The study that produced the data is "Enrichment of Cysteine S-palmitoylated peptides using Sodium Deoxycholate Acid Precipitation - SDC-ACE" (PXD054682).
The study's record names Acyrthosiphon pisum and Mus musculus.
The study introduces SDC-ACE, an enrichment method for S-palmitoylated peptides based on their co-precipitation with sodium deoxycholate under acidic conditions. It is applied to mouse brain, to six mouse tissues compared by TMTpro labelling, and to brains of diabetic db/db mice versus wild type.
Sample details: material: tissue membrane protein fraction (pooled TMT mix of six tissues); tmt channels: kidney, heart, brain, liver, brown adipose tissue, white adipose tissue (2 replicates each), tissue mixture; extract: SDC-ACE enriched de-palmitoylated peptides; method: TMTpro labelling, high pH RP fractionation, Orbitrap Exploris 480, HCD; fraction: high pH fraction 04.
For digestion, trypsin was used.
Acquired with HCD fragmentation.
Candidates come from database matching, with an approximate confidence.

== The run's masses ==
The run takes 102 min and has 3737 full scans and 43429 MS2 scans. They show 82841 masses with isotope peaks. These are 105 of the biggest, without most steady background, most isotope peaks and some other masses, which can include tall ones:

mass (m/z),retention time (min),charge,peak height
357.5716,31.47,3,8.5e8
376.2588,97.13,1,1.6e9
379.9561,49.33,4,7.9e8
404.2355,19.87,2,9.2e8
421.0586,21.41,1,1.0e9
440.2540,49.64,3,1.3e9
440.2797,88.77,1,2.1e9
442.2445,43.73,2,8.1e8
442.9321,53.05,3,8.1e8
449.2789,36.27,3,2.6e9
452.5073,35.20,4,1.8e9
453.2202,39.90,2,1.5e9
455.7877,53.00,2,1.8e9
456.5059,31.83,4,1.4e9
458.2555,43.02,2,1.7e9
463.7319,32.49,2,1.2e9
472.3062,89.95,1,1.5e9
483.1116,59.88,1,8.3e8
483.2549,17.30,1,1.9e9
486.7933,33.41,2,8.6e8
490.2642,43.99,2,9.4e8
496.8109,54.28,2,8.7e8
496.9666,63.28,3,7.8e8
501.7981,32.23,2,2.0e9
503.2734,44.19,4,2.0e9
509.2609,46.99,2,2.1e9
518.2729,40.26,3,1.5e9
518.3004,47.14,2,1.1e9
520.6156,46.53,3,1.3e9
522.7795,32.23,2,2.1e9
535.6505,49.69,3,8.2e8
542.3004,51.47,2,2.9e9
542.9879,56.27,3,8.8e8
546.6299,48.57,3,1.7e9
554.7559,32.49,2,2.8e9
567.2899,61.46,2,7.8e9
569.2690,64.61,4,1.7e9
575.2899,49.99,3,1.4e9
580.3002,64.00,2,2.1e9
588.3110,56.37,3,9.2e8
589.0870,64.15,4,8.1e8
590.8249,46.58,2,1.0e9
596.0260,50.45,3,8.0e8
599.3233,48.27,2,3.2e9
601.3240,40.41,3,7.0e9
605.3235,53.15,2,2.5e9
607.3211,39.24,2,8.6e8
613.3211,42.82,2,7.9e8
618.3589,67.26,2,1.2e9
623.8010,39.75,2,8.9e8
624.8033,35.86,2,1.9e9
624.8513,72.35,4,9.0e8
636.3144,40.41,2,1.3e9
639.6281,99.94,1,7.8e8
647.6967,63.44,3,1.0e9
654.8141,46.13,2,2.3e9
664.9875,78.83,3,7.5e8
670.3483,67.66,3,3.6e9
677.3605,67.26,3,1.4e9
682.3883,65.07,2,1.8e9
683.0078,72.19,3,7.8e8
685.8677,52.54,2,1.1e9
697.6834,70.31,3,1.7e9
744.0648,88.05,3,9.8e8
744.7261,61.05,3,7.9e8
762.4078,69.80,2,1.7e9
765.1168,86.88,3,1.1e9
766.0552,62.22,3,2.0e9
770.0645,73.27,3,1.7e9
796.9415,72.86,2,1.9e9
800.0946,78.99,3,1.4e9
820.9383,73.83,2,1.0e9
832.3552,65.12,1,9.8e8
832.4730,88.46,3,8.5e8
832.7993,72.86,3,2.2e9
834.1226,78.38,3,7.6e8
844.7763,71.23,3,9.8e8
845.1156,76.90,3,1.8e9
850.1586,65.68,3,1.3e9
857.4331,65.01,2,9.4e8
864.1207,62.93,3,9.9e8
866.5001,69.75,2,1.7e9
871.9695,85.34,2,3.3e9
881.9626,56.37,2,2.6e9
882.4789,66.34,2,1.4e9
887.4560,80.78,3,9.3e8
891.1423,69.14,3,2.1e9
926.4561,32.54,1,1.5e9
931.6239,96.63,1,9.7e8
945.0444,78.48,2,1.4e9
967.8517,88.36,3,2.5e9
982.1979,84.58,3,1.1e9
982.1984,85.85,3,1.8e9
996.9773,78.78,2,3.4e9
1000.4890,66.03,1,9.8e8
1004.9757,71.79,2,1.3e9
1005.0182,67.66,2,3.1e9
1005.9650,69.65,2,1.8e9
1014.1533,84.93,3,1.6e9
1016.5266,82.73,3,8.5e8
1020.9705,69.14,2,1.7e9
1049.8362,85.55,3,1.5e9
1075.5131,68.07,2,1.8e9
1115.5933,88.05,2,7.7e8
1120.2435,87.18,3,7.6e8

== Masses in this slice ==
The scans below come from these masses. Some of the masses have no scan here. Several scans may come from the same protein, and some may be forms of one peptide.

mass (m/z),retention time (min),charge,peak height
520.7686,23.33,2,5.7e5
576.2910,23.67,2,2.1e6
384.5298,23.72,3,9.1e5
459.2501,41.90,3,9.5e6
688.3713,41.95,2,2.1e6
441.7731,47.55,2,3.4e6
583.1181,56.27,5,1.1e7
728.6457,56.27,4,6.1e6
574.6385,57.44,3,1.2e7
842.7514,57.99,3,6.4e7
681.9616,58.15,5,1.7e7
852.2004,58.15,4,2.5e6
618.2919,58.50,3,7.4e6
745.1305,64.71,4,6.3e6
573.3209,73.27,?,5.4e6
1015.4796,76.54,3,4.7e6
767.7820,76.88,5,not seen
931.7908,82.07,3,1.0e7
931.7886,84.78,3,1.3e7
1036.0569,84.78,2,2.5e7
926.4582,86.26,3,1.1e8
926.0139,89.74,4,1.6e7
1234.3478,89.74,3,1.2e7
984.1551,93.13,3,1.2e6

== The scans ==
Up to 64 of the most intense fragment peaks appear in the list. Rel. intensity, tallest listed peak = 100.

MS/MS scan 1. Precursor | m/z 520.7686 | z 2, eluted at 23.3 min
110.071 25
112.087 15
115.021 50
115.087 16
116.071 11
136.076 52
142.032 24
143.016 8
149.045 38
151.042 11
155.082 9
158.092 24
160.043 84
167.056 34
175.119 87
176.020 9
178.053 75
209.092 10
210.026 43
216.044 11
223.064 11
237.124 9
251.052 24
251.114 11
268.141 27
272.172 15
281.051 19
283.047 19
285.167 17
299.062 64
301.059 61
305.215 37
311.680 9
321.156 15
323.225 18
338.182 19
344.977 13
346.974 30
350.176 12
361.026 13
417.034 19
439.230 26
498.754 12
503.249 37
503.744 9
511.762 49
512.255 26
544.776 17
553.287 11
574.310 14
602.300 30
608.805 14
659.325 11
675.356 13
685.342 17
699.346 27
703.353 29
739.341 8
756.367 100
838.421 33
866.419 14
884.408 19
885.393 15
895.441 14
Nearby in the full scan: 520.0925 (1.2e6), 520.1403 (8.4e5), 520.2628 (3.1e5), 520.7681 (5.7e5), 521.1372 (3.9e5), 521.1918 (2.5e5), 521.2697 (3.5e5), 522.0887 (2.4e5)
Likeliest peptide: QRGPYTYR
Confidence: 0.98
Peaks accounted for:
* 112.09 = imm(R-NH3)
* 136.08 = imm(Y)
* 158.09 = y1-NH3
* 175.12 = y1
* 268.14 = b2-NH3
* 285.17 = b2
* 321.16 = y2-NH3
* 338.18 = y2
* 350.18 = y5^2+
* 439.23 = y3
* 511.76 = parent-H2O^2+
* 512.26 = parent-NH3^2+
* 574.31 = a5
* 602.30 = b5
* 675.36 = a6
* 685.34 = b6-H2O
* 699.35 = y5
* 703.35 = b6
* 739.34 = y6-NH3
* 756.37 = y6
* 838.42 = a7
* 866.42 = b7
* 895.44 = y7-NH3

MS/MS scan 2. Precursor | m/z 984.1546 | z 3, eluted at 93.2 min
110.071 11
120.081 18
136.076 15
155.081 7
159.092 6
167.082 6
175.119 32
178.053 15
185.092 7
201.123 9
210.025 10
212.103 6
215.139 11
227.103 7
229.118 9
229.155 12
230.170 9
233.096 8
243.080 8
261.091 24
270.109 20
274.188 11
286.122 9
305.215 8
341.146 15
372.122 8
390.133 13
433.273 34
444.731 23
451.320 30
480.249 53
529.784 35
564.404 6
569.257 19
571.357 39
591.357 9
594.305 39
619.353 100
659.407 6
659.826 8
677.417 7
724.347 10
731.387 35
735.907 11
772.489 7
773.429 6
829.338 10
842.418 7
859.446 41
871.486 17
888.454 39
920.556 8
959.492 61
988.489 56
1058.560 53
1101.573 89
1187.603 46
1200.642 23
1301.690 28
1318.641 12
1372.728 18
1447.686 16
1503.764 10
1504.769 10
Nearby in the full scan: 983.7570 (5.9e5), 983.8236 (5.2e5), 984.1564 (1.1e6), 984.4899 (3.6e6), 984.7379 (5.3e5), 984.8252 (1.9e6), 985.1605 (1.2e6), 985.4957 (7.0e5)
Likeliest peptide: (+304.21)-QWPGDAVEMEMATVLEQC(+57.02)PSIVR
Confidence: 0.99
Peaks accounted for:
* 155.08 = internal-PG
* 159.09 = imm(W)
* 167.08 = internal-PS-H2O
* 175.12 = y1
* 185.09 = internal-PS
* 201.12 = internal-TV
* 229.12 = internal-VE
* 233.10 = internal-EM-CO
* 243.08 = internal-EM-H2O
* 261.09 = internal-EM
* 270.11 = internal-PGD
* 274.19 = y2
* 305.22 = whole tag
* 341.15 = internal-PGDA
* 372.12 = internal-EME-H2O
* 390.13 = internal-EME
* 433.27 = b1
* 569.26 = internal-PGDAVE
* 571.36 = y5
* 591.36 = a2
* 619.35 = b2
* 731.39 = y6
* 773.43 = b4
* 842.42 = y7-NH3
* 859.45 = y7
* 888.45 = b5
* 959.49 = b6
* 988.49 = y8
* 1058.56 = b7
* 1101.57 = y9
* 1187.60 = b8
* 1200.64 = y10
* 1301.69 = y11
* 1318.64 = b9
* 1372.73 = y12
* 1447.69 = b10
* 1503.76 = y13
* 1504.77 = y13 13C

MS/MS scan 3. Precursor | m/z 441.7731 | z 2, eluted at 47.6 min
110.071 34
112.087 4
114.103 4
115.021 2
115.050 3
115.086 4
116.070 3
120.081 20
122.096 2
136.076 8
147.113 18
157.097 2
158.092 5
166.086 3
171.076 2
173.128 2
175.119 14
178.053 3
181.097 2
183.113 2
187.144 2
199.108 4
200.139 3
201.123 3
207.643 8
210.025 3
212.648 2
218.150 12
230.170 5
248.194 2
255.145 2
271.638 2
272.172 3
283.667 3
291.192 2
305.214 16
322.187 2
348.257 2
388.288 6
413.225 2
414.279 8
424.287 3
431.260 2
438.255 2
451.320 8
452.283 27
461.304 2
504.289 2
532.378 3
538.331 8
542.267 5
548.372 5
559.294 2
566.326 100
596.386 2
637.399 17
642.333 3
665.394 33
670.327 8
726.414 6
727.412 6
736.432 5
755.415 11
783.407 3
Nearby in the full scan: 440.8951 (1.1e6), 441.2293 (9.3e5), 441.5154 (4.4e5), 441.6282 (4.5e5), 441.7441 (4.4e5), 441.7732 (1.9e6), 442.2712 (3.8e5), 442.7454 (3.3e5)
Likeliest peptide: no reliable match

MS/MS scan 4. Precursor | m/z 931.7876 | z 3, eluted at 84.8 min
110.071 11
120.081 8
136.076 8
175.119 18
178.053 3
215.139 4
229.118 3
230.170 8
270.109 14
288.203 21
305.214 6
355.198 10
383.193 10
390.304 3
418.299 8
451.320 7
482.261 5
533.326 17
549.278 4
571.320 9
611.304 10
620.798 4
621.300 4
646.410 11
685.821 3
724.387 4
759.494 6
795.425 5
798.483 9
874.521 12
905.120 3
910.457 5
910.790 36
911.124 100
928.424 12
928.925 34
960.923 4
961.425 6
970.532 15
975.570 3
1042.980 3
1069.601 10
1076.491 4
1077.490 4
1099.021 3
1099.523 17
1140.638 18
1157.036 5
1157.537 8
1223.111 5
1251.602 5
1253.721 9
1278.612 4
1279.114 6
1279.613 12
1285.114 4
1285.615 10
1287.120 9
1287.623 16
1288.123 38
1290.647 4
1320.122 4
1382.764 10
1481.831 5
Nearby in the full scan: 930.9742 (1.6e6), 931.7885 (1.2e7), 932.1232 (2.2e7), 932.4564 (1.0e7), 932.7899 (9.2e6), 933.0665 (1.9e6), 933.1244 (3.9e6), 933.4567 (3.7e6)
Likeliest peptide: (+304.21)-LDILDTAGQEEFGAMREQYM(+15.99)R
Confidence: 0.50
Alternative assignments: (+304.21)-LDILDTAGQEEFGAM(+15.99)REQYMR (prob. 0.35)
Peaks accounted for, assuming the first:
* 120.08 = imm(F)
* 136.08 = imm(Y)
* 175.12 = y1
* 305.21 = whole tag
* 390.30 = a1
* 418.30 = b1
* 533.33 = b2
* 549.28 = y4-CH4SO
* 646.41 = b3
* 759.49 = b4
* 874.52 = b5
* 910.46 = parent-CH4SO^3+
* 975.57 = b6

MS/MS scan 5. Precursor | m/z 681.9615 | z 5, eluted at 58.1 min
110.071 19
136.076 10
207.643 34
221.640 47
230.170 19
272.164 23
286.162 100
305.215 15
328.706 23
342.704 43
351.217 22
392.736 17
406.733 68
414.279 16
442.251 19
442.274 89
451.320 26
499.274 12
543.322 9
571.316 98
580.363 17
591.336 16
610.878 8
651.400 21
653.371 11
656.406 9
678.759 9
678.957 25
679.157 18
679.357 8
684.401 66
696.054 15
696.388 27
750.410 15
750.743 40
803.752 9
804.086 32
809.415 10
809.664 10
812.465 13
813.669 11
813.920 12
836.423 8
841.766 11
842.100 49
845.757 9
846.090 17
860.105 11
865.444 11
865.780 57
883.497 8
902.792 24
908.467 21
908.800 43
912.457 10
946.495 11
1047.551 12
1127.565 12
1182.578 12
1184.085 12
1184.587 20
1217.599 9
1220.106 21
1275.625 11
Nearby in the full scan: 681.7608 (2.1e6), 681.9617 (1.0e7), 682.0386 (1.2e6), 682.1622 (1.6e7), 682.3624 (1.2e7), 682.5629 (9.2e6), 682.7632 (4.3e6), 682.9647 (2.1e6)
Likeliest peptide: (+304.21)-HELQANC(+57.02)YEEVK(+304.21)DRC(+57.02)TLAEK(+304.21)
Confidence: 0.99
Peaks accounted for:
* 110.07 = imm(H)
* 136.08 = imm(Y)
* 221.64 = b1^2+
* 286.16 = b2^2+
* 305.22 = whole tag
* 342.70 = b3^2+
* 406.73 = b4^2+
* 414.28 = a1
* 442.25 = b5^2+
* 442.27 = b1
* 451.32 = y1
* 499.27 = b6^2+
* 543.32 = a2
* 571.32 = b2
* 580.36 = y2
* 591.34 = y7^2+
* 651.40 = y3
* 656.41 = a3
* 684.40 = b3
* 696.05 = y12^3+
* 696.39 = y12^3+ 13C
* 750.41 = y13^3+
* 750.74 = y13^3+ 13C
* 803.75 = y14^3+
* 812.47 = b4
* 841.77 = y15^3+
* 865.44 = y16^3+
* 883.50 = b5

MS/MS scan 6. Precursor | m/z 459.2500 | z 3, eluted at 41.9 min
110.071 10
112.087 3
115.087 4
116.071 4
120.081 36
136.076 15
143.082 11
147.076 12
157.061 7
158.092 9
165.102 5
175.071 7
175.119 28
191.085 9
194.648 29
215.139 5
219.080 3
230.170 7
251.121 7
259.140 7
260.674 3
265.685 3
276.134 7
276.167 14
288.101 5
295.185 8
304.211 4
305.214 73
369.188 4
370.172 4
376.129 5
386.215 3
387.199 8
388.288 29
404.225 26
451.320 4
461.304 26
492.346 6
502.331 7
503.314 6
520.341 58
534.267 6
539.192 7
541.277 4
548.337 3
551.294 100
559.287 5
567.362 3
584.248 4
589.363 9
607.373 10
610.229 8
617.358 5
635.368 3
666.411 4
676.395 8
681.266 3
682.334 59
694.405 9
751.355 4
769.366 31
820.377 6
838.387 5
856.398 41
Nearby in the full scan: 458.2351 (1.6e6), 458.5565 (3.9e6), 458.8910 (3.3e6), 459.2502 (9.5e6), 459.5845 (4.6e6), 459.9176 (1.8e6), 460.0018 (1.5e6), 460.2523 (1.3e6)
Likeliest peptide: SK(+304.21)SSMFQTR
Confidence: 0.99
Peaks accounted for:
* 112.09 = imm(R-NH3)
* 120.08 = imm(F)
* 147.08 = internal-SS-CO
* 157.06 = internal-SS-H2O
* 158.09 = y1-NH3
* 175.07 = internal-SS
* 175.12 = y1
* 191.09 = internal-SM-CO
* 219.08 = internal-SM
* 259.14 = y2-NH3
* 260.67 = b2^2+
* 276.13 = internal-FQ
* 276.17 = y2
* 295.19 = b3-H2O^2+
* 305.21 = whole tag
* 386.22 = y3-H2O
* 387.20 = y3-NH3
* 404.23 = y3
* 492.35 = a2
* 502.33 = b2-H2O
* 503.31 = b2-NH3
* 520.34 = b2
* 534.27 = y4-NH3
* 551.29 = y4
* 589.36 = b3-H2O
* 607.37 = b3
* 666.41 = a4
* 676.40 = b4-H2O
* 682.33 = y5
* 694.41 = b4
* 751.36 = y6-H2O
* 769.37 = y6
* 838.39 = y7-H2O
* 856.40 = y7

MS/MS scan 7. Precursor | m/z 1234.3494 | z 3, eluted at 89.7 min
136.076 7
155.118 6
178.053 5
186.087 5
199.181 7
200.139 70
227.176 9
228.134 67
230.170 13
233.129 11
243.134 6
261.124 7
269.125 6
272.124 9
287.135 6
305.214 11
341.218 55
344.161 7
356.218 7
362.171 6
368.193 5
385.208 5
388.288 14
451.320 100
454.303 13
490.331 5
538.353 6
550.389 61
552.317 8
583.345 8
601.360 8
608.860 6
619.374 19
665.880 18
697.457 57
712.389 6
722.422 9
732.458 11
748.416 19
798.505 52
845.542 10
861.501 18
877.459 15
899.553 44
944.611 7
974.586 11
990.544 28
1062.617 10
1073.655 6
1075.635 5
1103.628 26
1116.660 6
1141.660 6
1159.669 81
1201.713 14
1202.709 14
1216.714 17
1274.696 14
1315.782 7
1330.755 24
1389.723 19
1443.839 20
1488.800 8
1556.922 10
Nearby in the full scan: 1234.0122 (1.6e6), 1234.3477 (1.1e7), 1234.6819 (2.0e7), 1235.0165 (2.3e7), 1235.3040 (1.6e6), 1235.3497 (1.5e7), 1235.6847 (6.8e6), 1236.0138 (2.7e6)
Likeliest peptide: NIILEEGK(+304.21)EILVGDVGQTVDDPYTTFVK(+304.21)
Confidence: 0.99
Peaks accounted for:
* 136.08 = imm(Y)
* 186.09 = internal-GQ
* 199.18 = internal-II-CO
* 200.14 = a2
* 227.18 = internal-II
* 228.13 = b2
* 233.13 = internal-PY-CO
* 243.13 = internal-LE
* 261.12 = internal-PY
* 269.13 = internal-GQT-H2O
* 272.12 = internal-VGD
* 287.14 = internal-GQT
* 305.21 = whole tag
* 341.22 = b3
* 344.16 = internal-PYT-H2O
* 356.22 = internal-ILE
* 362.17 = internal-PYT
* 385.21 = internal-LVGD
* 451.32 = y1
* 454.30 = b4
* 490.33 = internal-GK(+304.21)
* 550.39 = y2
* 583.35 = b5
* 601.36 = b8^2+
* 619.37 = internal-EGK(+304.21)
* 665.88 = b9^2+
* 697.46 = y3
* 712.39 = b6
* 722.42 = b10^2+
* 732.46 = internal-GK(+304.21)EI
* 748.42 = internal-EEGK(+304.21)
* 798.51 = y4
* 899.55 = y5
* 1062.62 = y6
* 1141.66 = y7-H2O
* 1159.67 = y7
* 1201.71 = b8
* 1202.71 = b8 13C
* 1274.70 = y8
* 1330.76 = b9
* 1389.72 = y9
* 1443.84 = b10
* 1488.80 = y10
* 1556.92 = b11

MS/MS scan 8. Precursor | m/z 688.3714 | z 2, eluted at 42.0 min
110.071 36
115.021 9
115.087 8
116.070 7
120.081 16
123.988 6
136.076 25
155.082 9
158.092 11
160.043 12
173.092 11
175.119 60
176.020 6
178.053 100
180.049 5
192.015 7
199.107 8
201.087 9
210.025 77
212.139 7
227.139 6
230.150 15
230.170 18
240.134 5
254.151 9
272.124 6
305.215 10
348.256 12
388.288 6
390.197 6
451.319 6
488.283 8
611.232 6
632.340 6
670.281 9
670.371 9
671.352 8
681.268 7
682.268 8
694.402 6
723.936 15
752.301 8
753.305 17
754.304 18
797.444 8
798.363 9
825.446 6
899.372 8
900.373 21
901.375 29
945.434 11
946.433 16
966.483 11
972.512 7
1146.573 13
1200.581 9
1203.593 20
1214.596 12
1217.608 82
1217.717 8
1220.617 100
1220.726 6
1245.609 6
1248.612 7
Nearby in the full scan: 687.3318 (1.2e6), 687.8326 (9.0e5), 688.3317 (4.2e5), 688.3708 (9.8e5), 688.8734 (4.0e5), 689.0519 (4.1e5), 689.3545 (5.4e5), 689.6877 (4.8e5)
Likeliest peptide: SK(+304.21)SSMFQTR
Confidence: 0.65
Peaks accounted for:
* 120.08 = imm(F)
* 158.09 = y1-NH3
* 175.12 = y1
* 305.22 = whole tag
* 694.40 = b4
* 825.45 = b5
* 972.51 = b6

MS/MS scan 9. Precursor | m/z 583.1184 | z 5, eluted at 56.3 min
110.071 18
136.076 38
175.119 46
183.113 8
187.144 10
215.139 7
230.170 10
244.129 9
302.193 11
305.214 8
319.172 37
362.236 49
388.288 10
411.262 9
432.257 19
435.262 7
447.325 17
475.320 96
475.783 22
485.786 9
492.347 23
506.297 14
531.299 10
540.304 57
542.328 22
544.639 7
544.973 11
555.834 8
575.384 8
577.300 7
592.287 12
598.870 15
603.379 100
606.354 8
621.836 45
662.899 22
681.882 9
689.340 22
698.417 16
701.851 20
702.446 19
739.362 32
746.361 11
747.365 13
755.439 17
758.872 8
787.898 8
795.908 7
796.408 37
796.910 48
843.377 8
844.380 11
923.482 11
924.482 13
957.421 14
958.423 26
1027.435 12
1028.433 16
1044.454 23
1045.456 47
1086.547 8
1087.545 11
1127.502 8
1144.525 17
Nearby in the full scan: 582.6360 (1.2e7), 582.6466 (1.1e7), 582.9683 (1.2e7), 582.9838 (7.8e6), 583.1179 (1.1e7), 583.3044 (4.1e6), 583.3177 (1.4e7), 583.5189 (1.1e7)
Likeliest peptide: LTGIK(+304.21)HELQANC(+57.02)YEEVK(+304.21)DR
Confidence: 0.99
Peaks accounted for:
* 110.07 = imm(H)
* 136.08 = imm(Y)
* 175.12 = y1
* 187.14 = a2
* 215.14 = b2
* 305.21 = whole tag
* 411.26 = y4^2+
* 475.78 = y5^2+
* 531.30 = y6-H2O^2+
* 540.30 = y6^2+
* 542.33 = b7^2+
* 598.87 = b8^2+
* 621.84 = y7^2+
* 662.90 = b9^2+
* 698.42 = b10^2+
* 701.85 = y8^2+
* 755.44 = b11^2+
* 758.87 = y9^2+

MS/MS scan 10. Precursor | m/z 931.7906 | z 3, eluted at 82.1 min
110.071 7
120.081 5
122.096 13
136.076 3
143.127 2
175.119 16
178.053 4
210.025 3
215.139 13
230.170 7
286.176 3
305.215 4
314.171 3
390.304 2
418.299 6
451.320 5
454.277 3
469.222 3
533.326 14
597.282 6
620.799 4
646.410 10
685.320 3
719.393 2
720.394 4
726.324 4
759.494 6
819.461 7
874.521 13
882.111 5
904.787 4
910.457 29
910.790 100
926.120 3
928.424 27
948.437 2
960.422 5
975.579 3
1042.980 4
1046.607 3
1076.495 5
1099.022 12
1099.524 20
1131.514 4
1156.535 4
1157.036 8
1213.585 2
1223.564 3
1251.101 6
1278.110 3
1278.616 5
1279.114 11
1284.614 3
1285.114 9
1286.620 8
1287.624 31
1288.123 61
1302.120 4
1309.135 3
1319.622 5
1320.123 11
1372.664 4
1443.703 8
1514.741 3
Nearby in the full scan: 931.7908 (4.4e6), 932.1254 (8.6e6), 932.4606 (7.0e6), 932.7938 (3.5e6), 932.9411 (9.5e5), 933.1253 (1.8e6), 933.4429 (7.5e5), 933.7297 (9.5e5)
Likeliest peptide: (+304.21)-LDILDTAGQEEFGAM(+15.99)REQYMR
Confidence: 0.99
Peaks accounted for:
* 120.08 = imm(F)
* 136.08 = imm(Y)
* 175.12 = y1
* 305.22 = whole tag
* 390.30 = a1
* 418.30 = b1
* 469.22 = y3
* 533.33 = b2
* 597.28 = y4
* 646.41 = b3
* 726.32 = y5
* 759.49 = b4
* 874.52 = b5
* 910.46 = parent-CH4SO^3+
* 926.12 = parent-NH3^3+
* 928.42 = y16-CH4SO^2+
* 960.42 = y16^2+
* 1046.61 = b7

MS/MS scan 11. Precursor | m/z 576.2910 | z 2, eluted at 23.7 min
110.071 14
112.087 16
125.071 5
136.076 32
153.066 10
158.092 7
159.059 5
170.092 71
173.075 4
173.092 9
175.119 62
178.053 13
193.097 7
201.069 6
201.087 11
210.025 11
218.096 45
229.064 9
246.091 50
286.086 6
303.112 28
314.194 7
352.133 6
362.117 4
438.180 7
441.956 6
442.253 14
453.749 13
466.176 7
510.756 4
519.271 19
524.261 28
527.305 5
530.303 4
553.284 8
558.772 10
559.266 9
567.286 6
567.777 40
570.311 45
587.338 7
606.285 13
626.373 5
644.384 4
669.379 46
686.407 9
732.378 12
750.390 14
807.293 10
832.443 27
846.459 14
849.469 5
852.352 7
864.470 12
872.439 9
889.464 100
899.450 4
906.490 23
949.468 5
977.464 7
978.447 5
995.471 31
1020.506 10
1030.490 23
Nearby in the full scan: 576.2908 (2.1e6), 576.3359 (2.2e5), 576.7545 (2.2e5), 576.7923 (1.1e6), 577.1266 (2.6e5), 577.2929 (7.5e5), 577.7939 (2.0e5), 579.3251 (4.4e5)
Likeliest peptide: NMGYVQQRR
Confidence: 0.99
Peaks accounted for:
* 112.09 = imm(R-NH3)
* 136.08 = imm(Y)
* 158.09 = y1-NH3
* 175.12 = y1
* 218.10 = a2
* 229.06 = b2-NH3
* 246.09 = b2
* 286.09 = b3-NH3
* 303.11 = b3
* 314.19 = y2-NH3
* 352.13 = internal-MGY
* 438.18 = a4
* 442.25 = y3-NH3
* 453.75 = y7^2+
* 466.18 = b4
* 510.76 = y8-NH3^2+
* 519.27 = y8^2+
* 567.29 = parent-H2O^2+
* 567.78 = parent-NH3^2+
* 570.31 = y4-NH3
* 587.34 = y4
* 669.38 = y5-NH3
* 686.41 = y5
* 832.44 = y6-NH3
* 849.47 = y6
* 889.46 = y7-NH3
* 906.49 = y7
* 949.47 = a8
* 977.46 = b8
* 1020.51 = y8-NH3

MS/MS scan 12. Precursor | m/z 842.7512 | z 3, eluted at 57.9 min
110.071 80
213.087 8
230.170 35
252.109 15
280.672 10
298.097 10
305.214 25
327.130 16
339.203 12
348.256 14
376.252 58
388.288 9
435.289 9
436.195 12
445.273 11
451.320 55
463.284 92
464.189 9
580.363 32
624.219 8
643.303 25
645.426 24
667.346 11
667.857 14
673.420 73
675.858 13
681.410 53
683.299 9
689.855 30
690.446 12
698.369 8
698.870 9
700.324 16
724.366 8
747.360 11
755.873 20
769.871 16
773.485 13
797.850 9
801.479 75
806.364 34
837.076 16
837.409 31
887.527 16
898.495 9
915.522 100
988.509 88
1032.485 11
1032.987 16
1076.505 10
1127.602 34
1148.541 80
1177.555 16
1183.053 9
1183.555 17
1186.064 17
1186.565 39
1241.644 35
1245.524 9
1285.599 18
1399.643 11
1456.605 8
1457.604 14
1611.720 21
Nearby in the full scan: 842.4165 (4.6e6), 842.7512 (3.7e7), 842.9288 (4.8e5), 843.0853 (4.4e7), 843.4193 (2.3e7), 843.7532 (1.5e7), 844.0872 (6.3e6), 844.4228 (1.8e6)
Likeliest peptide: (+304.21)-ASPLQNPDNHC(+57.02)FC(+57.02)TEK(+304.21)
Confidence: 0.99
Peaks accounted for:
* 110.07 = imm(H)
* 213.09 = internal-PD
* 252.11 = internal-NH
* 298.10 = internal-HC(+57.02)
* 305.21 = whole tag
* 327.13 = internal-NPD
* 339.20 = internal-PLQ
* 348.26 = a1
* 376.25 = b1
* 435.29 = a2
* 445.27 = b2-H2O
* 451.32 = y1
* 463.28 = b2
* 464.19 = internal-PDNH
* 580.36 = y2
* 624.22 = internal-PDNHC(+57.02)
* 643.30 = y7^2+
* 645.43 = a4
* 673.42 = b4
* 681.41 = y3
* 689.86 = b10^2+
* 700.32 = y8^2+
* 769.87 = b11^2+
* 773.49 = a5
* 797.85 = y10-NH3^2+
* 801.48 = b5
* 806.36 = y10^2+
* 837.08 = parent-NH3^3+
* 837.41 = parent-NH3^3+ 13C
* 887.53 = a6
* 898.50 = b6-NH3
* 915.52 = b6
* 988.51 = y5
* 1032.49 = y14^2+
* 1032.99 = y14^2+ 13C
* 1127.60 = b8
* 1148.54 = y6
* 1241.64 = b9
* 1285.60 = y7
* 1399.64 = y8
* 1611.72 = y10

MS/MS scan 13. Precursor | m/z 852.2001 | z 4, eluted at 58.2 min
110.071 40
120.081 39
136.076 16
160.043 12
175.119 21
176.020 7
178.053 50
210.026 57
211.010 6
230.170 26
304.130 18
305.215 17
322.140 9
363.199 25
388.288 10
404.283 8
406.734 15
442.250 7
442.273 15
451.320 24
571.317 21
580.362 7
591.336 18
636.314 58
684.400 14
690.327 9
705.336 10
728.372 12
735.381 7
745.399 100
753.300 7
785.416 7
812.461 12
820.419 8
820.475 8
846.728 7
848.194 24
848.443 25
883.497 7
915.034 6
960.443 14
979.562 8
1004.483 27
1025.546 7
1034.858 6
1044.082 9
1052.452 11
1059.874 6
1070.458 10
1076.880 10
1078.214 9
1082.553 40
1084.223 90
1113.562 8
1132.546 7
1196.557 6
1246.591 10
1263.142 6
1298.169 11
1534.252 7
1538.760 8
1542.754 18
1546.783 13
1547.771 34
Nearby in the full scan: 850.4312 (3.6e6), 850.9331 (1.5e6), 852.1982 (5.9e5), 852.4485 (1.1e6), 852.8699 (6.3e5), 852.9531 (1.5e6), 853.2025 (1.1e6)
The same neutral mass as scan 5, in a different charge state and at about the same time. Shared peaks include that scan's b3, b4, b4^2+, b5, b5^2+, y1, y2 and y7^2+.
Likeliest peptide: (+304.21)-HELQANC(+57.02)YEEVK(+304.21)DRC(+57.02)TLAEK(+304.21)
Confidence: 0.90
Peaks accounted for:
* 110.07 = imm(H)
* 136.08 = imm(Y)
* 305.22 = whole tag
* 406.73 = b4^2+
* 442.25 = b5^2+
* 442.27 = b1
* 451.32 = y1
* 571.32 = b2
* 580.36 = y2
* 591.34 = y7^2+
* 684.40 = b3
* 812.46 = b4
* 883.50 = b5

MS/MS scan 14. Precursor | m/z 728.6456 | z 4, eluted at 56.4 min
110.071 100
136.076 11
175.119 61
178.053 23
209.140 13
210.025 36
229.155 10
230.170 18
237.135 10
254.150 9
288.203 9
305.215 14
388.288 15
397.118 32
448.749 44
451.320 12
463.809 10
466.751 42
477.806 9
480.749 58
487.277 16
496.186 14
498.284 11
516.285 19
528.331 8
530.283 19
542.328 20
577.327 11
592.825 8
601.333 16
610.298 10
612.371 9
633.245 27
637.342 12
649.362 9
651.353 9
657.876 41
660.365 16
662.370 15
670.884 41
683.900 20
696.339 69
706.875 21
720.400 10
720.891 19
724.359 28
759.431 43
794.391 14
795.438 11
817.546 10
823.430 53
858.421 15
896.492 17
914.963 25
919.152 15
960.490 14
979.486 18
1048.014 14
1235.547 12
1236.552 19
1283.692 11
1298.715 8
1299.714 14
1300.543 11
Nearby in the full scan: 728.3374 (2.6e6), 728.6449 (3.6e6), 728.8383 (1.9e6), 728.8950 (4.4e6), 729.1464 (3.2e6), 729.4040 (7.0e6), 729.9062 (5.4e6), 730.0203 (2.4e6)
Likeliest peptide: LTGIK(+304.21)HELQANC(+57.02)YEEVK(+304.21)DR
Confidence: 0.90
Peaks accounted for:
* 110.07 = imm(H)
* 136.08 = imm(Y)
* 175.12 = y1
* 254.15 = b3-H2O
* 305.22 = whole tag
* 477.81 = b6^2+
* 542.33 = b7^2+
* 794.39 = y10^2+
* 817.55 = b5
* 858.42 = y11^2+
* 914.96 = y12^2+
* 979.49 = y13^2+
* 1048.01 = y14^2+

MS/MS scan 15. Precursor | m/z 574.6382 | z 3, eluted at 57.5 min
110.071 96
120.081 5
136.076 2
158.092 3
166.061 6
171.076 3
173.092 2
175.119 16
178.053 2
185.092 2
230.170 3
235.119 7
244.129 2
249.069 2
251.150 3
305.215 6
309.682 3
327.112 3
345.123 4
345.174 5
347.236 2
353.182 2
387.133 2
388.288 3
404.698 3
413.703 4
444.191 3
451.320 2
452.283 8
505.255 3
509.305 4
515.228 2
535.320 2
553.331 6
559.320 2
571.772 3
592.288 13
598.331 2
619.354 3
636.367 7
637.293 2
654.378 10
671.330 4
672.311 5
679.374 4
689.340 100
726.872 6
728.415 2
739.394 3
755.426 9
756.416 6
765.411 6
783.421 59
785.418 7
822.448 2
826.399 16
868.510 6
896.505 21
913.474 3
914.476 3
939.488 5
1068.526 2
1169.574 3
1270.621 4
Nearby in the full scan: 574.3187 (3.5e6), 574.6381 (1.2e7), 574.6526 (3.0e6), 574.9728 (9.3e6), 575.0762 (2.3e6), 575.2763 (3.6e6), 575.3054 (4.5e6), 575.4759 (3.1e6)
Likeliest peptide: (+304.21)-FTTEIHPSC(+57.02)VAR
Confidence: 0.99
Peaks accounted for:
* 110.07 = imm(H)
* 120.08 = imm(F)
* 158.09 = y1-NH3
* 175.12 = y1
* 185.09 = internal-PS
* 235.12 = internal-HP
* 251.15 = internal-IH
* 305.22 = whole tag
* 327.11 = internal-PSC(+57.02)-H2O
* 345.12 = internal-PSC(+57.02)
* 345.17 = y6^2+
* 404.70 = y7-H2O^2+
* 413.70 = y7^2+
* 444.19 = internal-PSC(+57.02)V
* 452.28 = b1
* 505.26 = y4
* 515.23 = internal-PSC(+57.02)VA
* 535.32 = b2-H2O
* 553.33 = b2
* 592.29 = y5
* 636.37 = b3-H2O
* 654.38 = b3
* 671.33 = y6-H2O
* 672.31 = y6-NH3
* 689.34 = y6
* 755.43 = a4
* 765.41 = b4-H2O
* 783.42 = b4
* 826.40 = y7
* 868.51 = a5
* 896.51 = b5
* 939.49 = y8
* 1068.53 = y9
* 1169.57 = y10
* 1270.62 = y11

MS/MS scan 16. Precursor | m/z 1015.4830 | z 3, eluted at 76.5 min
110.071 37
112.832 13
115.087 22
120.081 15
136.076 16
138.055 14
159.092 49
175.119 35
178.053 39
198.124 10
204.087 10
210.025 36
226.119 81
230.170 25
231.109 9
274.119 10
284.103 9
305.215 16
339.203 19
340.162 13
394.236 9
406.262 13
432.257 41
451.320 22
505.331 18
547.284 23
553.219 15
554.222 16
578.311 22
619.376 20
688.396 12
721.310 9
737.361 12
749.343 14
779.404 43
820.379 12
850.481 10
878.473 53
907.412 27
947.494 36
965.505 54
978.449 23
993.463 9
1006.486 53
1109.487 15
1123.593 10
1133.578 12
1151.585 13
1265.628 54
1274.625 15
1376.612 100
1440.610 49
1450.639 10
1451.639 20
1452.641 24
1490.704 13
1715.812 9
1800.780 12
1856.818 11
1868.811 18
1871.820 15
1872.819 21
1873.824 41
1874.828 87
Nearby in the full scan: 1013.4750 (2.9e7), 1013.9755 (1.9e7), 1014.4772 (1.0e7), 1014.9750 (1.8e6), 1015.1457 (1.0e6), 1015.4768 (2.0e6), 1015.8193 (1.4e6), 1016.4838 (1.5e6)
Likeliest peptide: (+304.21)-TVNC(+57.02)VSWNPQIPSM(+15.99)MASASDDGTVR selected as M+1
Confidence: 0.85
Alternative assignments: (+304.21)-TVNC(+57.02)VSWNPQIP(+15.99)SMMASASDDGTVR selected as M+1 (prob. 0.05); (+304.21)-TVNC(+57.02)VSWNPQIPSMM(+15.99)ASASDDGTVR selected as M+1 (prob. 0.05)
Peaks accounted for, assuming the first:
* 159.09 = imm(W)
* 175.12 = y1
* 198.12 = internal-PQ-CO
* 226.12 = internal-PQ
* 274.12 = internal-SW
* 305.22 = whole tag
* 339.20 = internal-PQI
* 340.16 = internal-NPQ
* 406.26 = b1
* 432.26 = y4
* 505.33 = b2
* 547.28 = y5
* 619.38 = b3
* 749.34 = y7
* 779.40 = b4
* 820.38 = y8
* 850.48 = a5
* 878.47 = b5
* 907.41 = y9
* 947.49 = b6-H2O
* 965.51 = b6
* 978.45 = y10
* 1109.49 = y11
* 1123.59 = a7
* 1133.58 = b7-H2O
* 1151.59 = b7
* 1265.63 = b8
* 1376.61 = y14-CH4SO
* 1440.61 = y14
* 1874.83 = y18-H2O

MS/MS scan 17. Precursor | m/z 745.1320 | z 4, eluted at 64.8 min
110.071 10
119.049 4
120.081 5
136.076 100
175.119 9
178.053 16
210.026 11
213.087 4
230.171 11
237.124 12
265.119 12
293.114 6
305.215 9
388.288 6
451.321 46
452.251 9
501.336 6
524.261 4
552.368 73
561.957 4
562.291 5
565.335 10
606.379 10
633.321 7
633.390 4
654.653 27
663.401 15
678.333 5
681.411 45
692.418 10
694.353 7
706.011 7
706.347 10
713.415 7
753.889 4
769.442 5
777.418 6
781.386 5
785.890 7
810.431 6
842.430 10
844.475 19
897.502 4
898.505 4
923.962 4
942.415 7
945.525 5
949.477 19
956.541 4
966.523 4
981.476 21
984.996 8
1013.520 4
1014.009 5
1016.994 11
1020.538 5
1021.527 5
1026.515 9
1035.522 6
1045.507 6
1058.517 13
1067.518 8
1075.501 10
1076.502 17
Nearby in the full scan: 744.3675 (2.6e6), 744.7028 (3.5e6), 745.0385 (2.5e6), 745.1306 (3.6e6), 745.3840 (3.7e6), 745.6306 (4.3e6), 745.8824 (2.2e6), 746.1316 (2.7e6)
Likeliest peptide: M(+15.99)LPDK(+304.21)DC(+57.02)RYALYDATYETK(+304.21)
Confidence: 0.85
Alternative assignments: MLP(+15.99)DK(+304.21)DC(+57.02)RYALYDATYETK(+304.21) (prob. 0.10)
Peaks accounted for, assuming the first:
* 136.08 = imm(Y)
* 213.09 = internal-PD
* 237.12 = internal-TY-CO
* 265.12 = internal-TY
* 293.11 = internal-YE
* 305.22 = whole tag
* 451.32 = y1
* 524.26 = b10^3+
* 552.37 = y2
* 561.96 = b11^3+
* 562.29 = b11^3+ 13C
* 654.65 = b13^3+
* 663.40 = y3-H2O
* 678.33 = b14^3+
* 681.41 = y3
* 785.89 = b10^2+
* 842.43 = b11^2+
* 844.48 = y4
* 923.96 = b12^2+
* 945.53 = y5
* 956.54 = b6-CH4SO
* 981.48 = b13^2+
* 1016.99 = b14^2+
* 1020.54 = b6
* 1058.52 = b15-H2O^2+
* 1067.52 = b15^2+

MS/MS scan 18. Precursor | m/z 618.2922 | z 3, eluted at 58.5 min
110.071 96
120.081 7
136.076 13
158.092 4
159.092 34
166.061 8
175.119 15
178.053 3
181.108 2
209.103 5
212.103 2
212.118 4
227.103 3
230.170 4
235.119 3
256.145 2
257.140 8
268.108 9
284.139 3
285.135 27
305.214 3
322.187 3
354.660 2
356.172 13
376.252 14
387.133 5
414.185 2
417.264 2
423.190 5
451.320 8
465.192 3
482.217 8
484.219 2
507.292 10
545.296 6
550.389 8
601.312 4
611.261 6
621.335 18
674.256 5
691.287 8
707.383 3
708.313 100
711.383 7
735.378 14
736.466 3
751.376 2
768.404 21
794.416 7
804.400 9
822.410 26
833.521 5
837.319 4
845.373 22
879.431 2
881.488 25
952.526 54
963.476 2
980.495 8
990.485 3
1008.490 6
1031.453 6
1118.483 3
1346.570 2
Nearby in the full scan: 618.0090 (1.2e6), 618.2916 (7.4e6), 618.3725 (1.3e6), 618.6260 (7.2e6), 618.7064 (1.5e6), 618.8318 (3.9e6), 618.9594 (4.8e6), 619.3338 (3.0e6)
Likeliest peptide: (+304.21)-AMNNSWHPEC(+57.02)FR
Confidence: 0.99
Peaks accounted for:
* 110.07 = imm(H)
* 120.08 = imm(F)
* 158.09 = y1-NH3
* 159.09 = imm(W)
* 175.12 = y1
* 227.10 = internal-PE
* 235.12 = internal-HP
* 305.21 = whole tag
* 322.19 = y2
* 354.66 = y5^2+
* 376.25 = b1
* 387.13 = internal-PEC(+57.02)
* 414.19 = y6-H2O^2+
* 423.19 = y6^2+
* 465.19 = y3-NH3
* 482.22 = y3
* 507.29 = b2
* 611.26 = y4
* 621.34 = b3
* 691.29 = y5-NH3
* 707.38 = a4
* 708.31 = y5
* 735.38 = b4
* 794.42 = a5
* 804.40 = b5-H2O
* 822.41 = b5
* 845.37 = y6
* 980.50 = a6
* 990.49 = b6-H2O
* 1008.49 = b6
* 1031.45 = y7
* 1118.48 = y8
* 1346.57 = y10

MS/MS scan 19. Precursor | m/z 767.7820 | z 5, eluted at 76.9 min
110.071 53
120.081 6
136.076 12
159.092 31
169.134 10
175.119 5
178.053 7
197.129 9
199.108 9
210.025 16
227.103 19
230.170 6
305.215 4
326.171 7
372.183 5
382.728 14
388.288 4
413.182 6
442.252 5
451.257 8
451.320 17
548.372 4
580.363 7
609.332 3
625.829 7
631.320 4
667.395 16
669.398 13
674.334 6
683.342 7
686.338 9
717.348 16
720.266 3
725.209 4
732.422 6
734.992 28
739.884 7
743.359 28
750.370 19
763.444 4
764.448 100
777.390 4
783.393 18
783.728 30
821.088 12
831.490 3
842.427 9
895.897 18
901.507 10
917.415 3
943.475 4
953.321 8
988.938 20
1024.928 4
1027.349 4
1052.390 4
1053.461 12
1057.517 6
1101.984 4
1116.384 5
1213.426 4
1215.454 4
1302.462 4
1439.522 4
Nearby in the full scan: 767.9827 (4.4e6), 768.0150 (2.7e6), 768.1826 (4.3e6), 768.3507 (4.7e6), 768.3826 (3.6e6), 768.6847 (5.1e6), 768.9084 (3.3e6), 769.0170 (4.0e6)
Likeliest peptide: (+304.21)-DEHEHTYQDK(+304.21)EEVVLWMNTVGPYHNR
Confidence: 0.90
Peaks accounted for:
* 110.07 = imm(H)
* 136.08 = imm(Y)
* 159.09 = imm(W)
* 175.12 = y1
* 305.22 = whole tag
* 372.18 = y6^2+
* 631.32 = b10^3+
* 674.33 = b11^3+
* 686.34 = b3
* 717.35 = b12^3+
* 743.36 = y6
* 750.37 = b13^3+
* 783.39 = b14^3+
* 783.73 = b14^3+ 13C
* 821.09 = b15^3+
* 842.43 = y7
* 943.48 = y8
* 1057.52 = y9

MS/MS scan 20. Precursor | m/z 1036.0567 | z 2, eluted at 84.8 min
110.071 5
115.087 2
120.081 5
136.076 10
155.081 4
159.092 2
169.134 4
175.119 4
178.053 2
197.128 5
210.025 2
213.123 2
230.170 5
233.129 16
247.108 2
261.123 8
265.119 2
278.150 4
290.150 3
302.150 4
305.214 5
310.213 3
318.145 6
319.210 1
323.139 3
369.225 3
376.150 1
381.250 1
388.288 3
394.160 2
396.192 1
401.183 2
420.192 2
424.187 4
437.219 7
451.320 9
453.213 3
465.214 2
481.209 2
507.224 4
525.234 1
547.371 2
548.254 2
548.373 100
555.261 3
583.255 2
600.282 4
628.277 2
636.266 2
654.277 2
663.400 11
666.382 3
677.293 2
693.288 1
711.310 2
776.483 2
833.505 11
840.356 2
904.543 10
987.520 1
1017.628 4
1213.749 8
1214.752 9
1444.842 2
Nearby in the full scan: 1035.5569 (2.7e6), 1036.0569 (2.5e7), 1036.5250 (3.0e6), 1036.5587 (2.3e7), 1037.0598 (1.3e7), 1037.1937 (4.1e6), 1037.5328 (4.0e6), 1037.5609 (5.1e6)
Likeliest peptide: FGPYYTEPVIAGLDPK(+304.21)
Confidence: 0.99
Peaks accounted for:
* 120.08 = imm(F)
* 136.08 = imm(Y)
* 155.08 = internal-GP
* 169.13 = internal-PV-CO
* 197.13 = internal-PV
* 233.13 = internal-PY-CO
* 247.11 = internal-YT-H2O
* 261.12 = internal-PY
* 265.12 = internal-YT
* 302.15 = b3
* 305.21 = whole tag
* 310.21 = internal-PVI
* 318.15 = internal-GPY
* 376.15 = internal-YTE-H2O
* 381.25 = internal-PVIA
* 394.16 = internal-YTE
* 424.19 = internal-PYY
* 437.22 = a4
* 451.32 = y1
* 465.21 = b4
* 481.21 = internal-GPYY
* 525.23 = internal-PYYT
* 548.37 = y2
* 600.28 = a5
* 628.28 = b5
* 654.28 = internal-PYYTE
* 663.40 = y3
* 711.31 = b6-H2O
* 776.48 = y4
* 833.51 = y5
* 840.36 = b7-H2O
* 904.54 = y6
* 1017.63 = y7
* 1213.75 = y9
* 1214.75 = y9 13C

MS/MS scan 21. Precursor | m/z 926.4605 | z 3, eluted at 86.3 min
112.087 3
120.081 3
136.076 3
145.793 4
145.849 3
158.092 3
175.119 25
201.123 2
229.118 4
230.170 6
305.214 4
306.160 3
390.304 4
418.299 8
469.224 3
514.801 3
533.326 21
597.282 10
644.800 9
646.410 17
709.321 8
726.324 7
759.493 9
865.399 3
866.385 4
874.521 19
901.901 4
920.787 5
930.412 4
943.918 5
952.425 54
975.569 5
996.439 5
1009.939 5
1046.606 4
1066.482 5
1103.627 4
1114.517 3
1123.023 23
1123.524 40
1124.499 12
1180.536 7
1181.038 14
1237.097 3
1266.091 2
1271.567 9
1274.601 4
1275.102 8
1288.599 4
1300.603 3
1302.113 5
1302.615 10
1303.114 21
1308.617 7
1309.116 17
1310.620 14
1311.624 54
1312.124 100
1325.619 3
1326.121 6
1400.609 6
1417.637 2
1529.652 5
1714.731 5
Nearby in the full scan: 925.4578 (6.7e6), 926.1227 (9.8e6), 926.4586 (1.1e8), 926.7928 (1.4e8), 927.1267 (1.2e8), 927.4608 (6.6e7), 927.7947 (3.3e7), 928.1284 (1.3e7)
Relative to scan 10, the neutral mass is about 15.99 Da lighter. Shared peaks include scan 10's b3, b4, b5, b7, y1, y3, y4 and y5. Moved by the same mass, divided by the ion's charge: scan 10's y16^2+ to 952.43.
Likeliest peptide: (+304.21)-LDILDTAGQEEFGAMREQYMR
Confidence: 0.99
Peaks accounted for:
* 112.09 = imm(R-NH3)
* 120.08 = imm(F)
* 136.08 = imm(Y)
* 158.09 = y1-NH3
* 175.12 = y1
* 201.12 = internal-DI-CO
* 229.12 = internal-DI
* 305.21 = whole tag
* 306.16 = y2
* 390.30 = a1
* 418.30 = b1
* 469.22 = y3
* 533.33 = b2
* 597.28 = y4
* 644.80 = y10^2+
* 646.41 = b3
* 709.32 = y11^2+
* 726.32 = y5
* 759.49 = b4
* 865.40 = y6-NH3
* 866.39 = y14^2+
* 874.52 = b5
* 901.90 = y15^2+
* 920.79 = parent-NH3^3+
* 943.92 = y16-NH3^2+
* 952.43 = y16^2+
* 975.57 = b6
* 996.44 = y7-NH3
* 1009.94 = y17^2+
* 1046.61 = b7
* 1066.48 = y18^2+
* 1103.63 = b8
* 1114.52 = y19-NH3^2+
* 1123.02 = y19^2+
* 1123.52 = y9-H2O
* 1124.50 = y9-NH3
* 1180.54 = y20^2+
* 1181.04 = y20^2+ 13C
* 1271.57 = y10-NH3
* 1288.60 = y10
* 1400.61 = y11-NH3
* 1417.64 = y11
* 1529.65 = y12-NH3
* 1714.73 = y14-NH3

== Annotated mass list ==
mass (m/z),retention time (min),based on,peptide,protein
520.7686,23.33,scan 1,QRGPYTYR,Cd36
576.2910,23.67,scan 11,NMGYVQQRR,Bub3
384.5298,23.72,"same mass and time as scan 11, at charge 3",NMGYVQQRR,Bub3
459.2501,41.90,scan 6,SK(+304.21)SSMFQTR,Cd36
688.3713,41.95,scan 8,SK(+304.21)SSMFQTR (uncertain),"Cd36, if the peptide is right"
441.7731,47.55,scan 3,no label,-
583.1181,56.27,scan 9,LTGIK(+304.21)HELQANC(+57.02)YEEVK(+304.21)DR,Cfl1
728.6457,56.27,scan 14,LTGIK(+304.21)HELQANC(+57.02)YEEVK(+304.21)DR,Cfl1
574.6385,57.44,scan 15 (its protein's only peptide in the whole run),(+304.21)-FTTEIHPSC(+57.02)VAR,Epha2 (rests on one peptide)
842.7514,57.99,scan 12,(+304.21)-ASPLQNPDNHC(+57.02)FC(+57.02)TEK(+304.21),Cd36
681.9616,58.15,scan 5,(+304.21)-HELQANC(+57.02)YEEVK(+304.21)DRC(+57.02)TLAEK(+304.21),Cfl1
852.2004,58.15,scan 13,(+304.21)-HELQANC(+57.02)YEEVK(+304.21)DRC(+57.02)TLAEK(+304.21),Cfl1
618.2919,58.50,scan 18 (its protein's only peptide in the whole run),(+304.21)-AMNNSWHPEC(+57.02)FR,Lims1 (rests on one peptide)
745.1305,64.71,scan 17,M(+15.99)LPDK(+304.21)DC(+57.02)RYALYDATYETK(+304.21) (site uncertain),Cfl1
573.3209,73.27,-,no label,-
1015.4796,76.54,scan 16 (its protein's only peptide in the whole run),(+304.21)-TVNC(+57.02)VSWNPQIPSM(+15.99)MASASDDGTVR selected as M+1 (site uncertain),Wdr26 (rests on one peptide)
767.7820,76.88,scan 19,(+304.21)-DEHEHTYQDK(+304.21)EEVVLWMNTVGPYHNR,Tm9sf3
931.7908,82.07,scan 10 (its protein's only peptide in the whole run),(+304.21)-LDILDTAGQEEFGAM(+15.99)REQYMR,Rras2 (or a close relative) (rests on one peptide)
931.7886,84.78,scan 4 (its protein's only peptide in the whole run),(+304.21)-LDILDTAGQEEFGAMREQYM(+15.99)R (site uncertain),Rras2 (or a close relative) (rests on one peptide)
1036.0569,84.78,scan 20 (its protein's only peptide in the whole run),FGPYYTEPVIAGLDPK(+304.21),Psmb3 (rests on one peptide)
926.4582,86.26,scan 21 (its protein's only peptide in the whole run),(+304.21)-LDILDTAGQEEFGAMREQYMR,Rras2 (or a close relative) (rests on one peptide)
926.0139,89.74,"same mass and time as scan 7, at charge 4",NIILEEGK(+304.21)EILVGDVGQTVDDPYTTFVK(+304.21),Cfl1
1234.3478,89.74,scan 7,NIILEEGK(+304.21)EILVGDVGQTVDDPYTTFVK(+304.21),Cfl1
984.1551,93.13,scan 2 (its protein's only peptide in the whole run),(+304.21)-QWPGDAVEMEMATVLEQC(+57.02)PSIVR,Tmod4 (rests on one peptide)

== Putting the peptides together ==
- Scans 1, 6 and 12: 3 peptides of Platelet glycoprotein 4 (Cd36, Q08857). These scans cover residues 87-94, 165-173 and 301-316 of its 472 residues. Scan 8 may belong here too.
- Scans 5, 7, 9, 13, 14 and 17: 4 peptides of Cofilin-1 (Cfl1, P18760). These scans cover residues 46-92 and 128-152 of its 166 residues.